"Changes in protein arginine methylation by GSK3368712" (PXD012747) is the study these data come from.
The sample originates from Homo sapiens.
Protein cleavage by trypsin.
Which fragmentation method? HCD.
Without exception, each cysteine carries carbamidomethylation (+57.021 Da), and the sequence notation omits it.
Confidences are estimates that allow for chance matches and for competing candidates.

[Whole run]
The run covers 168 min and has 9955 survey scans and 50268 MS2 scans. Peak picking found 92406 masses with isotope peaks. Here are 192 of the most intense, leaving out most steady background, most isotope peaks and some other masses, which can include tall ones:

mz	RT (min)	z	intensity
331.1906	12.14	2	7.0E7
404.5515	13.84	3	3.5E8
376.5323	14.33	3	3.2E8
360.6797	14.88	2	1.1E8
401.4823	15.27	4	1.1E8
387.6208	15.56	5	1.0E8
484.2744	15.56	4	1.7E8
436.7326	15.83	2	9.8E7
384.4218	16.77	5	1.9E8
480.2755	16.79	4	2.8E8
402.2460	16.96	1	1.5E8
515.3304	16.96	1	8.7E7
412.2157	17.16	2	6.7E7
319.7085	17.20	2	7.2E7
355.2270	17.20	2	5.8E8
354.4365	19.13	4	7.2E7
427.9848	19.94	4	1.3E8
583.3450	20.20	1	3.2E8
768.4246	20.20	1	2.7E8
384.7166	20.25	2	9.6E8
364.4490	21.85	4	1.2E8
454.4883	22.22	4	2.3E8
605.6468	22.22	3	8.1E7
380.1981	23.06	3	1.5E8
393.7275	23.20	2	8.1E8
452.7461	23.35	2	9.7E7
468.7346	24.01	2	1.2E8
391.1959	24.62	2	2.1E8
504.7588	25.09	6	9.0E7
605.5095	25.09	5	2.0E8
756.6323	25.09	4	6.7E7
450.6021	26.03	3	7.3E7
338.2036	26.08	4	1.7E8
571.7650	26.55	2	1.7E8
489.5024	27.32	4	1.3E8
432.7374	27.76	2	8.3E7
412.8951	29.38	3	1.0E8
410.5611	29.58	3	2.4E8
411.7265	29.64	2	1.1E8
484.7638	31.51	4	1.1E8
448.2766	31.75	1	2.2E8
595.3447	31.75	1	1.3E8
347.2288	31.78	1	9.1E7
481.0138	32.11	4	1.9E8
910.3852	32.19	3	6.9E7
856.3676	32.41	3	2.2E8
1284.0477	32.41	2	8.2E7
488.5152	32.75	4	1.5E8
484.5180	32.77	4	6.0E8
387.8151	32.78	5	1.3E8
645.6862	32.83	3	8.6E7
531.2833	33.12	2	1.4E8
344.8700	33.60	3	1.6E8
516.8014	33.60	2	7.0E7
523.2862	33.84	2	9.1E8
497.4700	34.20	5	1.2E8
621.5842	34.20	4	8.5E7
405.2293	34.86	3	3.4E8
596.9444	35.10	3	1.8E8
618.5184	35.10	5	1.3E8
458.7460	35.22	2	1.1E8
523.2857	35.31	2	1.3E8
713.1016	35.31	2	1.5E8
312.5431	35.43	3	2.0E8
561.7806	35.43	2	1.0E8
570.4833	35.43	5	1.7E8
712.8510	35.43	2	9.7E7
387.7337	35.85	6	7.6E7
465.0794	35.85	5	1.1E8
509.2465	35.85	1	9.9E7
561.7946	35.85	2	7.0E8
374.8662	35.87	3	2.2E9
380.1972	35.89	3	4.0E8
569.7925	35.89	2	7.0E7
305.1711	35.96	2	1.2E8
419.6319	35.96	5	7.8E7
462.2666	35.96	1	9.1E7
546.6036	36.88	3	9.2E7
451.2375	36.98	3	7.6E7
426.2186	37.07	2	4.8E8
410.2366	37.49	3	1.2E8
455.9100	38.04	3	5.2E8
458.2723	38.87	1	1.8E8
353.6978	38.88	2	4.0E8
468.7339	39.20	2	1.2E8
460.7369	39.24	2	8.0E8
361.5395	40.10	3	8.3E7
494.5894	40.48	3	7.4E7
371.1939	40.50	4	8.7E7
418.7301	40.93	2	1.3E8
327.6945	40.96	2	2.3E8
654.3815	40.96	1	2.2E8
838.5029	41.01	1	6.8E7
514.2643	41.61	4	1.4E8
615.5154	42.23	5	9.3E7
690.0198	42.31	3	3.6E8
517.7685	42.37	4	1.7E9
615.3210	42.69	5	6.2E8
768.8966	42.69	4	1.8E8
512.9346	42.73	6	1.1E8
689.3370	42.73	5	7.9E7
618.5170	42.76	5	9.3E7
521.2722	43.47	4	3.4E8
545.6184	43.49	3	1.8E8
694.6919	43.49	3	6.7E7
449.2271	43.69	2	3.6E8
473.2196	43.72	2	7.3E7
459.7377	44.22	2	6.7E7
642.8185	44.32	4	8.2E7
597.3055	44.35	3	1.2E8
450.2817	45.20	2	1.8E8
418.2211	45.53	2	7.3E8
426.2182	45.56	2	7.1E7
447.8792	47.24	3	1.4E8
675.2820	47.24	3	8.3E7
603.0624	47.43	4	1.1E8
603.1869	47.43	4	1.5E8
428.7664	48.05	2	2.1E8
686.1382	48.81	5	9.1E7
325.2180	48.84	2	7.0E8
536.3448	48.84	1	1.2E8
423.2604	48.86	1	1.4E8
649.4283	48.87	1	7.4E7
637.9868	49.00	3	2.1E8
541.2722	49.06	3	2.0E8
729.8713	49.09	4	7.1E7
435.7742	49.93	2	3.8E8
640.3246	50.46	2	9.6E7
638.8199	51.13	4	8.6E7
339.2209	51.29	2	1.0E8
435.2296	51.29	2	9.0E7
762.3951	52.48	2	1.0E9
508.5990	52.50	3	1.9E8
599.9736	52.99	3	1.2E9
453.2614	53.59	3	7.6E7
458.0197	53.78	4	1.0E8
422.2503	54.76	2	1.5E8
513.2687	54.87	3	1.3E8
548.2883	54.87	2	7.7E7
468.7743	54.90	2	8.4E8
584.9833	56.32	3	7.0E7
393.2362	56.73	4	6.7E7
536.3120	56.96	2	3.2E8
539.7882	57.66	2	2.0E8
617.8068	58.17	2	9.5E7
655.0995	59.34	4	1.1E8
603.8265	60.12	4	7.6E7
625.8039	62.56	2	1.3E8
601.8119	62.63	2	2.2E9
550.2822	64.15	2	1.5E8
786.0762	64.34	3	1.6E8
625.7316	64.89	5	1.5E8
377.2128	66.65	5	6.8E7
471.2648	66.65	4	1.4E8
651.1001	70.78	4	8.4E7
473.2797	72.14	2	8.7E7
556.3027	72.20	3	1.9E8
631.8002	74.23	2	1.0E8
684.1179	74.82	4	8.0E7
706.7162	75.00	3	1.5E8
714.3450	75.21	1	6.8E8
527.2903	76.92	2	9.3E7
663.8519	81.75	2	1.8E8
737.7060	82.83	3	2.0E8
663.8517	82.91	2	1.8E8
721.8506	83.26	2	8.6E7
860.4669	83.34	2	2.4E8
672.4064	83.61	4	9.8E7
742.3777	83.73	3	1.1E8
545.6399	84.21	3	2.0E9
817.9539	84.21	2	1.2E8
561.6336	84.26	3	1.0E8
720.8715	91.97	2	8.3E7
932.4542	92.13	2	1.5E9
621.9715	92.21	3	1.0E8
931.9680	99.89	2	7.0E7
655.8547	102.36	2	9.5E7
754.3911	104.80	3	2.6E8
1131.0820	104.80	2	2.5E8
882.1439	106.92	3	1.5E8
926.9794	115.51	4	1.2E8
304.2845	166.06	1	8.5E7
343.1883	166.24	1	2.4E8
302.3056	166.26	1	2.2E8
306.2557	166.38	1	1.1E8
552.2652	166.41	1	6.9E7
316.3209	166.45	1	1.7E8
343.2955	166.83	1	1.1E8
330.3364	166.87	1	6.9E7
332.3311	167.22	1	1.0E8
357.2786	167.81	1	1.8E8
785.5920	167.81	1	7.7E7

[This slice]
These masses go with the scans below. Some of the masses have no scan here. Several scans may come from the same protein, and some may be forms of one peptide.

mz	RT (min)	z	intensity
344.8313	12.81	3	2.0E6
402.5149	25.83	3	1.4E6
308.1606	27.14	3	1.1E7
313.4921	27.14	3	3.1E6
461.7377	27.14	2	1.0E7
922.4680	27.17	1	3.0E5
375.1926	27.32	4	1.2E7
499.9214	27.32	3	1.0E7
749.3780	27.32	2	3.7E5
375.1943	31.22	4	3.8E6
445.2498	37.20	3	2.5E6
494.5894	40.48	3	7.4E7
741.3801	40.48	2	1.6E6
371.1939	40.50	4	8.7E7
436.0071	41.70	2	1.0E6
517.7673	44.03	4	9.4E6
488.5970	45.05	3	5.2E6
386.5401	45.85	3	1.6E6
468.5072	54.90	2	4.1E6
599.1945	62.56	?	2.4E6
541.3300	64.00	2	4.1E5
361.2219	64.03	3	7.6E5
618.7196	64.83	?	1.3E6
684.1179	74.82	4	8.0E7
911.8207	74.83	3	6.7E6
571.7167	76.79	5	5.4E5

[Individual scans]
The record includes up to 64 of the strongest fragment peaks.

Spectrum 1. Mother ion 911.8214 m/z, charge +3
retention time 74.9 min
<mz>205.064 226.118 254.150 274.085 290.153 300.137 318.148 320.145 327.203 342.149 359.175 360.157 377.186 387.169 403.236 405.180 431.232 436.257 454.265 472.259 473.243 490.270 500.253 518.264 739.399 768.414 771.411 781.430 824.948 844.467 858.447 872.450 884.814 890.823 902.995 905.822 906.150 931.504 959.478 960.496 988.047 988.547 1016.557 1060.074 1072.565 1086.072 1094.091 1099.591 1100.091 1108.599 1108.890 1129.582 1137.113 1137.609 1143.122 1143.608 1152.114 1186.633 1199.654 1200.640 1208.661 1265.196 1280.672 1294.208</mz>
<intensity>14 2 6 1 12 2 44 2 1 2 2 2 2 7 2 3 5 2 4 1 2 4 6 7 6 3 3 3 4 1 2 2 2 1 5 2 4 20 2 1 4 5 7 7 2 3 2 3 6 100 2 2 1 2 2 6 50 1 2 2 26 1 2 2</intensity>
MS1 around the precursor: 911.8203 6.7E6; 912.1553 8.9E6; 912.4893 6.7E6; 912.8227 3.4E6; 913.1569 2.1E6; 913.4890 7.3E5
Best hit: M(+15.99)GLLSPSGIGGVSPR(+28.03)HALTSPSLGGQGR, 0.85; else another sequence or form, 0.15
Fragment assignments: 205.064 = b2 | 254.150 = b3-64 | 290.153 = a3 | 300.137 = b3-18 | 318.148 = b3 | 327.203 = internal-IGGV | 403.236 = a4 | 431.232 = b4 | 454.265 = b5-64 | 490.270 = a5 | 500.253 = b5-18 | 518.264 = b5 | 771.411 = y8 | 781.430 = y15^2 | 824.948 = y16^2 | 858.447 = y9 | 872.450 = b9 | 902.995 = y18^2 | 905.822 = precursor-18^3 | 906.150 = precursor-17^3 | 931.504 = y19^2 | 988.047 = y20^2 | 988.547 = y20^2+i | 1016.557 = y21^2 | 1060.074 = y22^2 | 1072.565 = y11 | 1099.591 = y23-18^2 | 1100.091 = y23-17^2 | 1108.599 = y23^2 | 1143.608 = y12 | 1152.114 = y24^2 | 1199.654 = y25-18^2 | 1208.661 = y25^2 | 1265.196 = y26^2 | 1280.672 = y13

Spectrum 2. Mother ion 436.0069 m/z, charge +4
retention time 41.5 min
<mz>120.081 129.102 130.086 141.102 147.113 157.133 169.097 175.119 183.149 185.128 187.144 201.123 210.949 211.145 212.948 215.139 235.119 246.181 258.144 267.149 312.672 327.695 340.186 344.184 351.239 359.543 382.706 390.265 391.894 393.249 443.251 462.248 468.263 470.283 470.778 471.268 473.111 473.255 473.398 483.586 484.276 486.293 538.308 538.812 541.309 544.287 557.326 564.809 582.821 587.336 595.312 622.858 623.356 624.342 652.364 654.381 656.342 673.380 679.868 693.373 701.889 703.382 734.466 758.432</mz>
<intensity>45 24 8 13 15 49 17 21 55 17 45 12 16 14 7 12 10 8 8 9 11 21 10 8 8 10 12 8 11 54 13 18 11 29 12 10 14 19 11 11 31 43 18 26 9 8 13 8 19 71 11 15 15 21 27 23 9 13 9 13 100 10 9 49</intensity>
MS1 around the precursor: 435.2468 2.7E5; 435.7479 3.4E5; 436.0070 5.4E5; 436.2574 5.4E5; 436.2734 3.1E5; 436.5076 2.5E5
Best hit: KPLGTAPHCPR(+28.03)LPLR, 0.80; else another sequence or form, 0.20
Fragment assignments: 175.119 = y1 | 359.543 = y8^3 | 390.265 = y6^2 | 391.894 = y9^3 | 468.263 = y12^3 | 470.283 = y7^2 | 538.308 = y14^3 | 538.812 = y8^2 | 587.336 = y9^2 | 622.858 = y10^2 | 623.356 = y10^2+i | 673.380 = y11^2 | 693.373 = y12-17^2 | 701.889 = y12^2 | 758.432 = y13^2

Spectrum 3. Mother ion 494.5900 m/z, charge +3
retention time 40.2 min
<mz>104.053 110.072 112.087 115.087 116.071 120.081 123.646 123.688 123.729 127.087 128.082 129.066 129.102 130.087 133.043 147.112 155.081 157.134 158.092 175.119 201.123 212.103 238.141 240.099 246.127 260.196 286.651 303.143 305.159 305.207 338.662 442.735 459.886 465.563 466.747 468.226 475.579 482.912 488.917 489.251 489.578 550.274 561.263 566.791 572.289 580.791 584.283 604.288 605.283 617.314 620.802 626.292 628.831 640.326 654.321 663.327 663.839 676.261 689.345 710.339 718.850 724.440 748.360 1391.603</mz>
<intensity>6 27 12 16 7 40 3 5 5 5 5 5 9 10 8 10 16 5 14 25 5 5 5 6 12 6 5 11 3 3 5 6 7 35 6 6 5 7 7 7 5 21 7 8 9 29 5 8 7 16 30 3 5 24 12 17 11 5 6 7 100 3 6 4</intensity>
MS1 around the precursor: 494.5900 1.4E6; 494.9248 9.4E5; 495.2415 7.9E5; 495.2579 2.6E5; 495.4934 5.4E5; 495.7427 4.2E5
Best hit: GR(+28.03)GGFNMR(+28.03)GGNFR, 0.90
Fragment assignments: 104.053 = immonium M | 112.087 = immonium R-17 | 120.081 = immonium F | 158.092 = y1-17 | 175.119 = y1 | 305.159 = y2-17 | 466.747 = b8^2 | 475.579 = y12^3 | 488.917 = precursor-17^3 | 489.251 = precursor-17^3+i | 550.274 = y5 | 580.791 = b11^2 | 617.314 = b6 | 620.802 = y11^2 | 654.321 = b12^2 | 748.360 = b7

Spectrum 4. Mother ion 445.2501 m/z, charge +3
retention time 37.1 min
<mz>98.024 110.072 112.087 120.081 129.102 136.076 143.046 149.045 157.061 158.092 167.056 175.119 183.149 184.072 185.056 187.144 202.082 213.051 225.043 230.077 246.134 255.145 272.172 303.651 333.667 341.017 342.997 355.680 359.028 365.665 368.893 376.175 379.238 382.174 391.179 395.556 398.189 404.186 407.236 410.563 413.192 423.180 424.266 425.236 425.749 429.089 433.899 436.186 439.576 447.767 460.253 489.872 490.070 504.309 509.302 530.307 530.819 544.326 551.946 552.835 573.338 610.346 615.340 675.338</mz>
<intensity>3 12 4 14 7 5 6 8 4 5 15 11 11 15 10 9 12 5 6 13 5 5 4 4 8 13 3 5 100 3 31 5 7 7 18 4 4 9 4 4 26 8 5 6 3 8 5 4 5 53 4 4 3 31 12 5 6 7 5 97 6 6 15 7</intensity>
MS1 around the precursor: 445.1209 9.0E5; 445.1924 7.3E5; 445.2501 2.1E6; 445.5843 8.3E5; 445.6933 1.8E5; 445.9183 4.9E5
Best hit: NDPLHR(+28.03)LSTPR, 0.90
Fragment assignments: 110.072 = immonium H | 112.087 = immonium R-17 | 158.092 = y1-17 | 175.119 = y1 | 202.082 = a2 | 213.051 = b2-17 | 230.077 = b2 | 255.145 = y2-17 | 272.172 = y2 | 368.893 = y9^3 | 379.238 = y6^2 | 407.236 = y10^3 | 439.576 = precursor-17^3 | 447.767 = y7^2 | 460.253 = y4 | 504.309 = y8^2 | 544.326 = y9-17^2 | 552.835 = y9^2 | 573.338 = y5 | 610.346 = y10^2

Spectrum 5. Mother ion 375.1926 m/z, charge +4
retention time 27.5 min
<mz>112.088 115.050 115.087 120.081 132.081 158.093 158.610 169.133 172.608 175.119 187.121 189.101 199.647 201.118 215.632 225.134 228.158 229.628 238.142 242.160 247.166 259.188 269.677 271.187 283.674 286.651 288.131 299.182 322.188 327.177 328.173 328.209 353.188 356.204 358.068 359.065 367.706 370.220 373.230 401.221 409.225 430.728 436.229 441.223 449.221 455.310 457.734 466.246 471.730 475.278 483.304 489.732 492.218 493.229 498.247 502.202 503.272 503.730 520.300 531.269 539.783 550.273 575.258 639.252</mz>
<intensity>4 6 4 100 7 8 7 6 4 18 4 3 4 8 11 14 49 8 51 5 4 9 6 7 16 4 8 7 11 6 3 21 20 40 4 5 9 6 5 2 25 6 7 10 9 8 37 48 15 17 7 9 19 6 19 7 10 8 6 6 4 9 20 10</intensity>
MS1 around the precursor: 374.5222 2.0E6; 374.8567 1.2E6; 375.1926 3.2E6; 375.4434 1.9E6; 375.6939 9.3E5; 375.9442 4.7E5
Best hit: GR(+28.03)GGFNM(+15.99)R(+28.03)GGNFR, 0.90
Fragment assignments: 112.088 = immonium R-17 | 120.081 = immonium F | 158.093 = y1-17 | 175.119 = y1 | 225.134 = b2-17 | 242.160 = b2 | 271.187 = a3 | 299.182 = b3 | 322.188 = y2 | 328.209 = a4 | 356.204 = b4 | 367.706 = y6^2 | 409.225 = y7-64^2 | 436.229 = y3 | 441.223 = y7^2 | 466.246 = y8-64^2 | 475.278 = a5 | 489.732 = y8-17^2 | 498.247 = y8^2 | 503.272 = b5 | 550.273 = y5

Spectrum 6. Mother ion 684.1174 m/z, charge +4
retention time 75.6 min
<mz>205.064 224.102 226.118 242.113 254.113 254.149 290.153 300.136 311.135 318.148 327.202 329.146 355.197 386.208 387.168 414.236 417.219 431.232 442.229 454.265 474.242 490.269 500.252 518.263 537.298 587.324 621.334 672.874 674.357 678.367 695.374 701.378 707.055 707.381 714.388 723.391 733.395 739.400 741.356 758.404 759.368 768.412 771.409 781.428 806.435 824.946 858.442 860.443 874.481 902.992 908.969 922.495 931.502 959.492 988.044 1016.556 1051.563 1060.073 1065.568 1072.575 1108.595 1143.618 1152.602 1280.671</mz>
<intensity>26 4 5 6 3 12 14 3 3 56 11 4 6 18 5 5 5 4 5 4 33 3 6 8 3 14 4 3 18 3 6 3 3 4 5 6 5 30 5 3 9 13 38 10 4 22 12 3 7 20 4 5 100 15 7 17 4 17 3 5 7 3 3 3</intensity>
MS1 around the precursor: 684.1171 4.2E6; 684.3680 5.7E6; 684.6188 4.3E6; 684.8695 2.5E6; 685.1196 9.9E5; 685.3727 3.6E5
The same neutral mass as scan 1, at another charge. The peaks in common include that scan's y15^2, y16^2, y18^2, y19^2, y20^2, y21^2, y22^2 and y23^2.
Best hit: M(+15.99)GLLSPSGIGGVSPR(+28.03)HALTSPSLGGQGR, 0.85; else another sequence or form, 0.15
Fragment assignments: 205.064 = b2 | 224.102 = internal-PSG-18 | 242.113 = internal-PSG | 254.149 = b3-64 | 290.153 = a3 | 300.136 = b3-18 | 318.148 = b3 | 327.202 = internal-IGGV | 329.146 = internal-SPSG | 355.197 = internal-PSGI | 386.208 = y8^2 | 417.219 = y4 | 431.232 = b4 | 454.265 = b5-64 | 474.242 = y5 | 490.269 = a5 | 500.252 = b5-18 | 518.263 = b5 | 587.324 = y6 | 621.334 = y19^3 | 674.357 = y7 | 695.374 = b8-64 | 707.055 = y22^3 | 739.400 = y23^3 | 741.356 = b8-18 | 759.368 = b8 | 768.412 = y24^3 | 771.409 = y8 | 781.428 = y15^2 | 824.946 = y16^2 | 858.442 = y9 | 874.481 = y17^2 | 902.992 = y18^2 | 922.495 = y19-18^2 | 931.502 = y19^2 | 959.492 = y10 | 988.044 = y20^2 | 1016.556 = y21^2 | 1051.563 = y22-17^2 | 1060.073 = y22^2 | 1072.575 = y11 | 1108.595 = y23^2 | 1143.618 = y12 | 1280.671 = y13

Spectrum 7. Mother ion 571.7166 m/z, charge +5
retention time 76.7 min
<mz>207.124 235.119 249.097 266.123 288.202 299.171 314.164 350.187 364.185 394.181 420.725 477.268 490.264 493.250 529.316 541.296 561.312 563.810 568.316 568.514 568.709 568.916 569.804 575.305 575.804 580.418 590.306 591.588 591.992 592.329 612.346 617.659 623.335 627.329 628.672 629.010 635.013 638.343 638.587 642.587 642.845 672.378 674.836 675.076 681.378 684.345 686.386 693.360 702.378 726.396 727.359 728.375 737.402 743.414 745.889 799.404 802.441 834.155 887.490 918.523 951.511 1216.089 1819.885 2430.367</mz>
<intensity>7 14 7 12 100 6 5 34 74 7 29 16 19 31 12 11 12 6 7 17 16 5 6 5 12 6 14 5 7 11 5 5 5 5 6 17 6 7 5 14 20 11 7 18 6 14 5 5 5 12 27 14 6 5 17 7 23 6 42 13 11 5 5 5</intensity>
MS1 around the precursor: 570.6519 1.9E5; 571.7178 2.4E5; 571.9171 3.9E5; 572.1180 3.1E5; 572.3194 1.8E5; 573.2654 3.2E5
Best hit: none found

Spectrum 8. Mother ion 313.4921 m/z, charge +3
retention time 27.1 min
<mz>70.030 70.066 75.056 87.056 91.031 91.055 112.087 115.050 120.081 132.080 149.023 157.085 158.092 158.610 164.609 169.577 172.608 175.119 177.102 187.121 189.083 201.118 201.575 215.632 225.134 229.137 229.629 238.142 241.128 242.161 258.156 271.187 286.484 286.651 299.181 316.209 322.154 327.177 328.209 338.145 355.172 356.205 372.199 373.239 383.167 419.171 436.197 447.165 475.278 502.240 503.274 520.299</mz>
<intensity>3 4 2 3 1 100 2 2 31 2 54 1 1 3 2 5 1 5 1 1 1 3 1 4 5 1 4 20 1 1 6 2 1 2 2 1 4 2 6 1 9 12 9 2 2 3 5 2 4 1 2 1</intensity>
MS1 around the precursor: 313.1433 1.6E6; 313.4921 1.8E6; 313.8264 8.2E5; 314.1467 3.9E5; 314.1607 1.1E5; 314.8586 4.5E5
Against scan 5, the neutral mass is about 559.29 Da lighter. Shared peaks include scan 5's b2, b3, b4, b5 and y1.
Best hit: GR(+28.03)GGFNM(+15.99)R, 0.75; else another sequence or form, 0.25
Fragment assignments: 87.056 = immonium N | 112.087 = immonium R-17 | 120.081 = immonium F | 158.092 = y1-17 | 175.119 = y1 | 225.134 = b2-17 | 242.161 = b2 | 258.156 = y2-64 | 271.187 = a3 | 299.181 = b3 | 322.154 = y2 | 328.209 = a4 | 356.205 = b4 | 372.199 = y3-64 | 419.171 = y3-17 | 436.197 = y3 | 475.278 = a5 | 503.274 = b5

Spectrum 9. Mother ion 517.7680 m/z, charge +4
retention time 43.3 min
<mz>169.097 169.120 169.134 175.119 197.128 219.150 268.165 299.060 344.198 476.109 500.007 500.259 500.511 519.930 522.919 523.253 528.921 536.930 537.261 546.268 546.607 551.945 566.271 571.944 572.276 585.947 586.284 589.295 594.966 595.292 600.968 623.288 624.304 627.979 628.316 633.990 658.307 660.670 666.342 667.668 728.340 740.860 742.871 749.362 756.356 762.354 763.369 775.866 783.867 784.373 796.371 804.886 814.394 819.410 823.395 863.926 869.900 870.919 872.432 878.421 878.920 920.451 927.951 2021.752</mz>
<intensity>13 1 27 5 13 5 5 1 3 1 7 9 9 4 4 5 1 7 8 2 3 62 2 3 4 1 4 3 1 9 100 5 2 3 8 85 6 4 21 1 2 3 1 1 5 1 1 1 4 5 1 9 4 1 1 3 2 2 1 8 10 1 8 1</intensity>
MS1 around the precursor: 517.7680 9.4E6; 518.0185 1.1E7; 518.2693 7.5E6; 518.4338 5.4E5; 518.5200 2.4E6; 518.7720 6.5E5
Best hit: APVFPGR(+28.03)GSYSNR(+28.03)GNYNR, 0.85; else another sequence or form, 0.15
Fragment assignments: 169.097 = b2 | 169.134 = internal-PV-28 | 175.119 = y1 | 197.128 = internal-PV | 268.165 = b3 | 344.198 = internal-PVF | 500.007 = y17^4 | 500.259 = y17^4+i | 500.511 = y17^4+2i | 551.945 = y14^3 | 566.271 = y4 | 586.284 = y9^2 | 600.968 = y15^3 | 623.288 = y5 | 633.990 = y16^3 | 658.307 = y11^2 | 666.342 = y17^3

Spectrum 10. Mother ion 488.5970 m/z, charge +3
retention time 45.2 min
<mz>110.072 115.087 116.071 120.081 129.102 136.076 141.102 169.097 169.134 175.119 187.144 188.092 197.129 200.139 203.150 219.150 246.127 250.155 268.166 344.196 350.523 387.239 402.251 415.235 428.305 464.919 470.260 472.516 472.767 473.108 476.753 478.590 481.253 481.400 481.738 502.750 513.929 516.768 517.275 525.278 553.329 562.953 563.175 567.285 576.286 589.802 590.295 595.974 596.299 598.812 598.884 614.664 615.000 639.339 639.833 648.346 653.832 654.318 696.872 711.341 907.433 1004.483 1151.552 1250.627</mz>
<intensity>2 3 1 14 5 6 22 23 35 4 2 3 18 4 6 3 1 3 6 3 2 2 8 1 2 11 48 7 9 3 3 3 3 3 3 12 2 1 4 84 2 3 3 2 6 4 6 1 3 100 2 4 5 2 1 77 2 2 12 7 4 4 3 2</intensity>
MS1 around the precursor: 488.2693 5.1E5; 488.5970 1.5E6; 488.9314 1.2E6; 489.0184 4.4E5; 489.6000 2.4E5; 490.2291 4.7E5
Compared with scan 9, this peptide measures about 604.27 Da lighter. The peaks in common include scan 9's b2 and b3. Moved by the same mass, divided by the ion's charge: that scan's y17^3 to 464.919 (y12^3 here).
Best hit: APVFPGR(+28.03)GSYSNR(+28.03), 0.85; else another sequence or form, 0.15
Fragment assignments: 120.081 = immonium F | 136.076 = immonium Y | 141.102 = a2 | 169.097 = b2 | 169.134 = internal-PV-28 | 197.129 = internal-PV | 203.150 = y1 | 250.155 = b3-18 | 268.166 = b3 | 344.196 = internal-PVF | 387.239 = a4 | 415.235 = b4 | 464.919 = y12^3 | 476.753 = y8^2 | 516.768 = y9-17^2 | 525.278 = y9^2 | 567.285 = y4 | 589.802 = y10-18^2 | 590.295 = y10-17^2 | 598.812 = y10^2 | 639.339 = y11-18^2 | 639.833 = y11-17^2 | 648.346 = y11^2 | 654.318 = y5 | 696.872 = y12^2 | 711.341 = y6

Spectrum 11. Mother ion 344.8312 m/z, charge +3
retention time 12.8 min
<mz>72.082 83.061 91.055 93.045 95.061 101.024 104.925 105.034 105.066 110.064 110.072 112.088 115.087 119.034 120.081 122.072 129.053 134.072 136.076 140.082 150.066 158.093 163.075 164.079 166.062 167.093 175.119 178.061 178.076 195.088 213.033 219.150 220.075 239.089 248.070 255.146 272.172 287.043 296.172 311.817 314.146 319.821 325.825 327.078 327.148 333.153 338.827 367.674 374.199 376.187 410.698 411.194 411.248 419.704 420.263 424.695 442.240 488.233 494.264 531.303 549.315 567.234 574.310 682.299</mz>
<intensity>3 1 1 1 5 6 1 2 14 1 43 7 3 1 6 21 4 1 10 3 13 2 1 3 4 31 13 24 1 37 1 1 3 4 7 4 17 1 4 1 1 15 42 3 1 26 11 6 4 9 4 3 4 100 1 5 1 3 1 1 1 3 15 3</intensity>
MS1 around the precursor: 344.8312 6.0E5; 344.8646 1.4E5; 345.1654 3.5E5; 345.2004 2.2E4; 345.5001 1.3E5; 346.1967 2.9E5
Best hit: GHSCYRPR, 0.99
Fragment assignments: 110.072 = immonium H | 112.088 = immonium R-17 | 136.076 = immonium Y | 158.093 = y1-17 | 167.093 = a2 | 175.119 = y1 | 195.088 = b2 | 220.075 = internal-SC-28 | 248.070 = internal-SC | 255.146 = y2-17 | 272.172 = y2 | 296.172 = y4^2 | 325.825 = y7^3 | 338.827 = precursor-18^3 | 367.674 = y5-17^2 | 376.187 = y5^2 | 410.698 = y6-18^2 | 411.194 = y6-17^2 | 411.248 = y3-17 | 419.704 = y6^2 | 488.233 = y7^2 | 567.234 = internal-SCYR | 574.310 = y4-17

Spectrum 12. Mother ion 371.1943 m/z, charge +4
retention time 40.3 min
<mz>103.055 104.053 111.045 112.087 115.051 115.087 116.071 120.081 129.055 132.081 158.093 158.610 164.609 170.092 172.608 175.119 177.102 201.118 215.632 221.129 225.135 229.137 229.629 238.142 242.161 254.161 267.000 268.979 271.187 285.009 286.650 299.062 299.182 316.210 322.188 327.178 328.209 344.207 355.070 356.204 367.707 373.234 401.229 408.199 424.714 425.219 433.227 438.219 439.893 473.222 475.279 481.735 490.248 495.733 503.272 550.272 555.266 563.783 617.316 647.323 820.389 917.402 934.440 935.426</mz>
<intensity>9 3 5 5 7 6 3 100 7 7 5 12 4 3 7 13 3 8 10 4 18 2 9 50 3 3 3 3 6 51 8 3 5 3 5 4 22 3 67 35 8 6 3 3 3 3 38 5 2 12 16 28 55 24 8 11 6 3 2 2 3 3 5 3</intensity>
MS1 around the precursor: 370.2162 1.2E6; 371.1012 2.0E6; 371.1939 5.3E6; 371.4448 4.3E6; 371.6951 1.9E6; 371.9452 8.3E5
The same neutral mass as scan 3, in a different charge state and at about the same time. Recurring here: scan 3's b6, y1 and y5.
Best hit: GR(+28.03)GGFNMR(+28.03)GGNFR, 0.90
Fragment assignments: 104.053 = immonium M | 112.087 = immonium R-17 | 115.051 = internal-GG | 120.081 = immonium F | 158.093 = y1-17 | 170.092 = b4-17^2 | 175.119 = y1 | 225.135 = b2-17 | 242.161 = b2 | 271.187 = a3 | 299.182 = b3 | 322.188 = y2 | 328.209 = a4 | 356.204 = b4 | 367.707 = y6^2 | 424.714 = y7-17^2 | 425.219 = y7-17^2+i | 433.227 = y7^2 | 475.279 = a5 | 481.735 = y8-17^2 | 490.248 = y8^2 | 503.272 = b5 | 550.272 = y5 | 555.266 = y9-17^2 | 563.783 = y9^2 | 617.316 = b6

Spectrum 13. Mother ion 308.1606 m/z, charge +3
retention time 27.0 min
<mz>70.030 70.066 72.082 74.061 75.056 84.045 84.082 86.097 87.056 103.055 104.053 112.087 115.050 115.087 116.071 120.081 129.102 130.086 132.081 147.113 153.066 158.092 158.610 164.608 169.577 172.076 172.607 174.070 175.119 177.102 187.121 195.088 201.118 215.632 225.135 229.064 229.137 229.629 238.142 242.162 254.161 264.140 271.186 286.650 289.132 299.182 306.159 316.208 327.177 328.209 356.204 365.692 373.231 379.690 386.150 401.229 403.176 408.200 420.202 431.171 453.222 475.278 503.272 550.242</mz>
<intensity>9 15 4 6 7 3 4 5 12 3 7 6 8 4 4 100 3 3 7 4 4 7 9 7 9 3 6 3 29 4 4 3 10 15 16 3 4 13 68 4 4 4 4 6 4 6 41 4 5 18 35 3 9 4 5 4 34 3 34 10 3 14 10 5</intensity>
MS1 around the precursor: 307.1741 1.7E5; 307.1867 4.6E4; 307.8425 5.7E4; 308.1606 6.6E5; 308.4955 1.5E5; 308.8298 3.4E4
Compared with scan 12, this peptide measures about 559.29 Da lighter. Recurring here: scan 12's b2, b3, b4, b5 and y1.
Best hit: GR(+28.03)GGFNMR, 0.90
Fragment assignments: 87.056 = immonium N | 104.053 = immonium M | 112.087 = immonium R-17 | 115.050 = internal-GG | 120.081 = immonium F | 158.092 = y1-17 | 175.119 = y1 | 225.135 = b2-17 | 242.162 = b2 | 271.186 = a3 | 289.132 = y2-17 | 299.182 = b3 | 306.159 = y2 | 328.209 = a4 | 356.204 = b4 | 403.176 = y3-17 | 420.202 = y3 | 475.278 = a5 | 503.272 = b5 | 550.242 = y4-17

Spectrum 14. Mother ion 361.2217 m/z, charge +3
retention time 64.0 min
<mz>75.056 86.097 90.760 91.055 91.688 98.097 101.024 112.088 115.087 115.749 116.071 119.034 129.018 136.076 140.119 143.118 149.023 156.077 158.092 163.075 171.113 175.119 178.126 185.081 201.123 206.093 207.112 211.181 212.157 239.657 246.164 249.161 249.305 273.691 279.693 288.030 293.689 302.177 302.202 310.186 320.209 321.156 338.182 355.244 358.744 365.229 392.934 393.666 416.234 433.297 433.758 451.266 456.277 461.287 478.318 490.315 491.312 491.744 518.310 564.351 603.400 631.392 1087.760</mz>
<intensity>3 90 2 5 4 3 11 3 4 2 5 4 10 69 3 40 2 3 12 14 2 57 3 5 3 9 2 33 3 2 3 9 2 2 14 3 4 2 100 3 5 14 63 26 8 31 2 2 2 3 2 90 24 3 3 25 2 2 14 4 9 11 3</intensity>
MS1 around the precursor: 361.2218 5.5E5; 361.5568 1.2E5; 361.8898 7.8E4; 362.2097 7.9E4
Best hit: GIR(+28.03)YLLYR, 0.90
Fragment assignments: 86.097 = immonium L/I | 112.088 = immonium R-17 | 136.076 = immonium Y | 143.118 = a2 | 158.092 = y1-17 | 171.113 = b2 | 175.119 = y1 | 178.126 = b3^2 | 321.156 = y2-17 | 338.182 = y2 | 355.244 = b3 | 451.266 = y3 | 456.277 = y6^2 | 461.287 = internal-IR(+28.03)Y | 490.315 = a4 | 518.310 = b4 | 564.351 = y4 | 603.400 = a5 | 631.392 = b5

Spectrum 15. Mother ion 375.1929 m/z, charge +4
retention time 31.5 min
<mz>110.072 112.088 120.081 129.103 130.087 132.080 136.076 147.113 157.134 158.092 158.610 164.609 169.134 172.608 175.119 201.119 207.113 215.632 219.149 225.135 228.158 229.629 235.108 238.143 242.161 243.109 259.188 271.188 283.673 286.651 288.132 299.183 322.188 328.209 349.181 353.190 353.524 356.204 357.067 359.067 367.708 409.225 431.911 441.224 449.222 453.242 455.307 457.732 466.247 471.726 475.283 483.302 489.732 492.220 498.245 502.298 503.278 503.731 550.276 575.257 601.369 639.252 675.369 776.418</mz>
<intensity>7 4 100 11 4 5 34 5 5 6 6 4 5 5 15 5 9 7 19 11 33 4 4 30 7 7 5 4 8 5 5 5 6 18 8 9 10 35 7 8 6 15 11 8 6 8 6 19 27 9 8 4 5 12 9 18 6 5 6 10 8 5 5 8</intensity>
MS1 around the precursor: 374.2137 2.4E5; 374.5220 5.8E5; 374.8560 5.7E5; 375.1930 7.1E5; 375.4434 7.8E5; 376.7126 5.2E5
The same precursor as scan 5, but 4 min later. The peaks in common include scan 5's b4, b5, y1, y2, y5, y6^2, y7^2 and y8^2.
Best hit: GR(+28.03)GGFNM(+15.99)R(+28.03)GGNFR, 0.90
Fragment assignments: 112.088 = immonium R-17 | 120.081 = immonium F | 158.092 = y1-17 | 175.119 = y1 | 225.135 = b2-17 | 242.161 = b2 | 271.188 = a3 | 299.183 = b3 | 322.188 = y2 | 328.209 = a4 | 356.204 = b4 | 367.708 = y6^2 | 409.225 = y7-64^2 | 441.224 = y7^2 | 466.247 = y8-64^2 | 489.732 = y8-17^2 | 498.245 = y8^2 | 503.278 = b5 | 550.276 = y5

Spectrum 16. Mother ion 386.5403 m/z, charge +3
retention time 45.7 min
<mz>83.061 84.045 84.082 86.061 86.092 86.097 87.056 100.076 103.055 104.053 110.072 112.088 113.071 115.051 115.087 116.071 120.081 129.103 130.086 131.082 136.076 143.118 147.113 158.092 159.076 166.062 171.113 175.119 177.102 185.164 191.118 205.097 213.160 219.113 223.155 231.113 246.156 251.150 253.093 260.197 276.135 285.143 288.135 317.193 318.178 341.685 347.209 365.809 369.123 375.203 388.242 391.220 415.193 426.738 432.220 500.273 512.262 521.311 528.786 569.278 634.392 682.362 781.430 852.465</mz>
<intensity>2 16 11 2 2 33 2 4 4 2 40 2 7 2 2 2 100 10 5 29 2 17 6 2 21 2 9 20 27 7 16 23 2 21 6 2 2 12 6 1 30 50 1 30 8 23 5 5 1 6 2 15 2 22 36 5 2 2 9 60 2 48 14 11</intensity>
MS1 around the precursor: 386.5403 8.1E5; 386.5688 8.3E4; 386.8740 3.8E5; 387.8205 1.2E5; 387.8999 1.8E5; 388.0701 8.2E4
Best hit: TGFAVIHDAAR, 0.99
Fragment assignments: 86.097 = immonium L/I | 110.072 = immonium H | 112.088 = immonium R-17 | 120.081 = immonium F | 131.082 = a2 | 143.118 = internal-AV-28 | 158.092 = y1-17 | 159.076 = b2 | 171.113 = internal-AV | 175.119 = y1 | 177.102 = internal-GF-28 | 185.164 = internal-VI-28 | 191.118 = internal-FA-28 | 205.097 = internal-GF | 213.160 = internal-VI | 219.113 = internal-FA | 223.155 = internal-IH-28 | 246.156 = y2 | 251.150 = internal-IH | 253.093 = internal-HD | 276.135 = y5-18^2 | 285.143 = y5^2 | 288.135 = b3-18 | 317.193 = y3 | 341.685 = y6^2 | 375.203 = internal-GFAV | 391.220 = y7^2 | 415.193 = y4-17 | 426.738 = y8^2 | 432.220 = y4 | 500.273 = y9^2 | 528.786 = y10^2 | 569.278 = y5 | 682.362 = y6 | 781.430 = y7 | 852.465 = y8

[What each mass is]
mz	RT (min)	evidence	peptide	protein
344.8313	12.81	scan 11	GHSCYRPR	RPS6
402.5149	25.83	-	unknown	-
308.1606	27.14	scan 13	GR(+28.03)GGFNMR	HNRNPU
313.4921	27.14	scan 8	GR(+28.03)GGFNM(+15.99)R (uncertain)	HNRNPU, if the peptide is right
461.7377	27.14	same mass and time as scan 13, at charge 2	GR(+28.03)GGFNMR	HNRNPU
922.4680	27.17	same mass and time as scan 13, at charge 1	GR(+28.03)GGFNMR	HNRNPU
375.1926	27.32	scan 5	GR(+28.03)GGFNM(+15.99)R(+28.03)GGNFR	HNRNPU
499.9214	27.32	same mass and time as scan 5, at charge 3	GR(+28.03)GGFNM(+15.99)R(+28.03)GGNFR	HNRNPU
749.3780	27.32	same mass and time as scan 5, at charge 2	GR(+28.03)GGFNM(+15.99)R(+28.03)GGNFR	HNRNPU
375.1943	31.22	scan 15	GR(+28.03)GGFNM(+15.99)R(+28.03)GGNFR	HNRNPU
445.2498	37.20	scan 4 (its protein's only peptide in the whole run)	NDPLHR(+28.03)LSTPR	AUTS2 (rests on one peptide)
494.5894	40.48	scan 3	GR(+28.03)GGFNMR(+28.03)GGNFR	HNRNPU
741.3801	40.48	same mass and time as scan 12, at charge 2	GR(+28.03)GGFNMR(+28.03)GGNFR	HNRNPU
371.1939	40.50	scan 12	GR(+28.03)GGFNMR(+28.03)GGNFR	HNRNPU
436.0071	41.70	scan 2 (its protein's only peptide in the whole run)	KPLGTAPHCPR(+28.03)LPLR (uncertain)	BICRA, if the peptide is right (rests on one peptide)
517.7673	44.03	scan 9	APVFPGR(+28.03)GSYSNR(+28.03)GNYNR	HNRNPU
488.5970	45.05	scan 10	APVFPGR(+28.03)GSYSNR(+28.03)	HNRNPU
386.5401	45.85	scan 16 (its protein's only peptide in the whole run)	TGFAVIHDAAR	CDKN2C (rests on one peptide)
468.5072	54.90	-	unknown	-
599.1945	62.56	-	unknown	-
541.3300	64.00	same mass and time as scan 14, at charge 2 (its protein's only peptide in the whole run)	GIR(+28.03)YLLYR	PML (or a close relative) (rests on one peptide)
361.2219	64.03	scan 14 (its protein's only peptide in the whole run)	GIR(+28.03)YLLYR	PML (or a close relative) (rests on one peptide)
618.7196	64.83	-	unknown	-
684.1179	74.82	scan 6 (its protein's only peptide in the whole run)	M(+15.99)GLLSPSGIGGVSPR(+28.03)HALTSPSLGGQGR	SAMD4B (rests on one peptide)
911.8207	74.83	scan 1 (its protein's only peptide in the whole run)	M(+15.99)GLLSPSGIGGVSPR(+28.03)HALTSPSLGGQGR	SAMD4B (rests on one peptide)
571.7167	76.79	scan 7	unknown	-

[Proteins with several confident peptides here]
- Scans 3, 5, 9, 10, 12, 13 and 15: 4 peptides of Heterogeneous nuclear ribonucleoprotein U (HNRNPU, Q00839). These scans cover residues 708-720 and 756-773 of its 825 residues. Scan 8 may belong here too.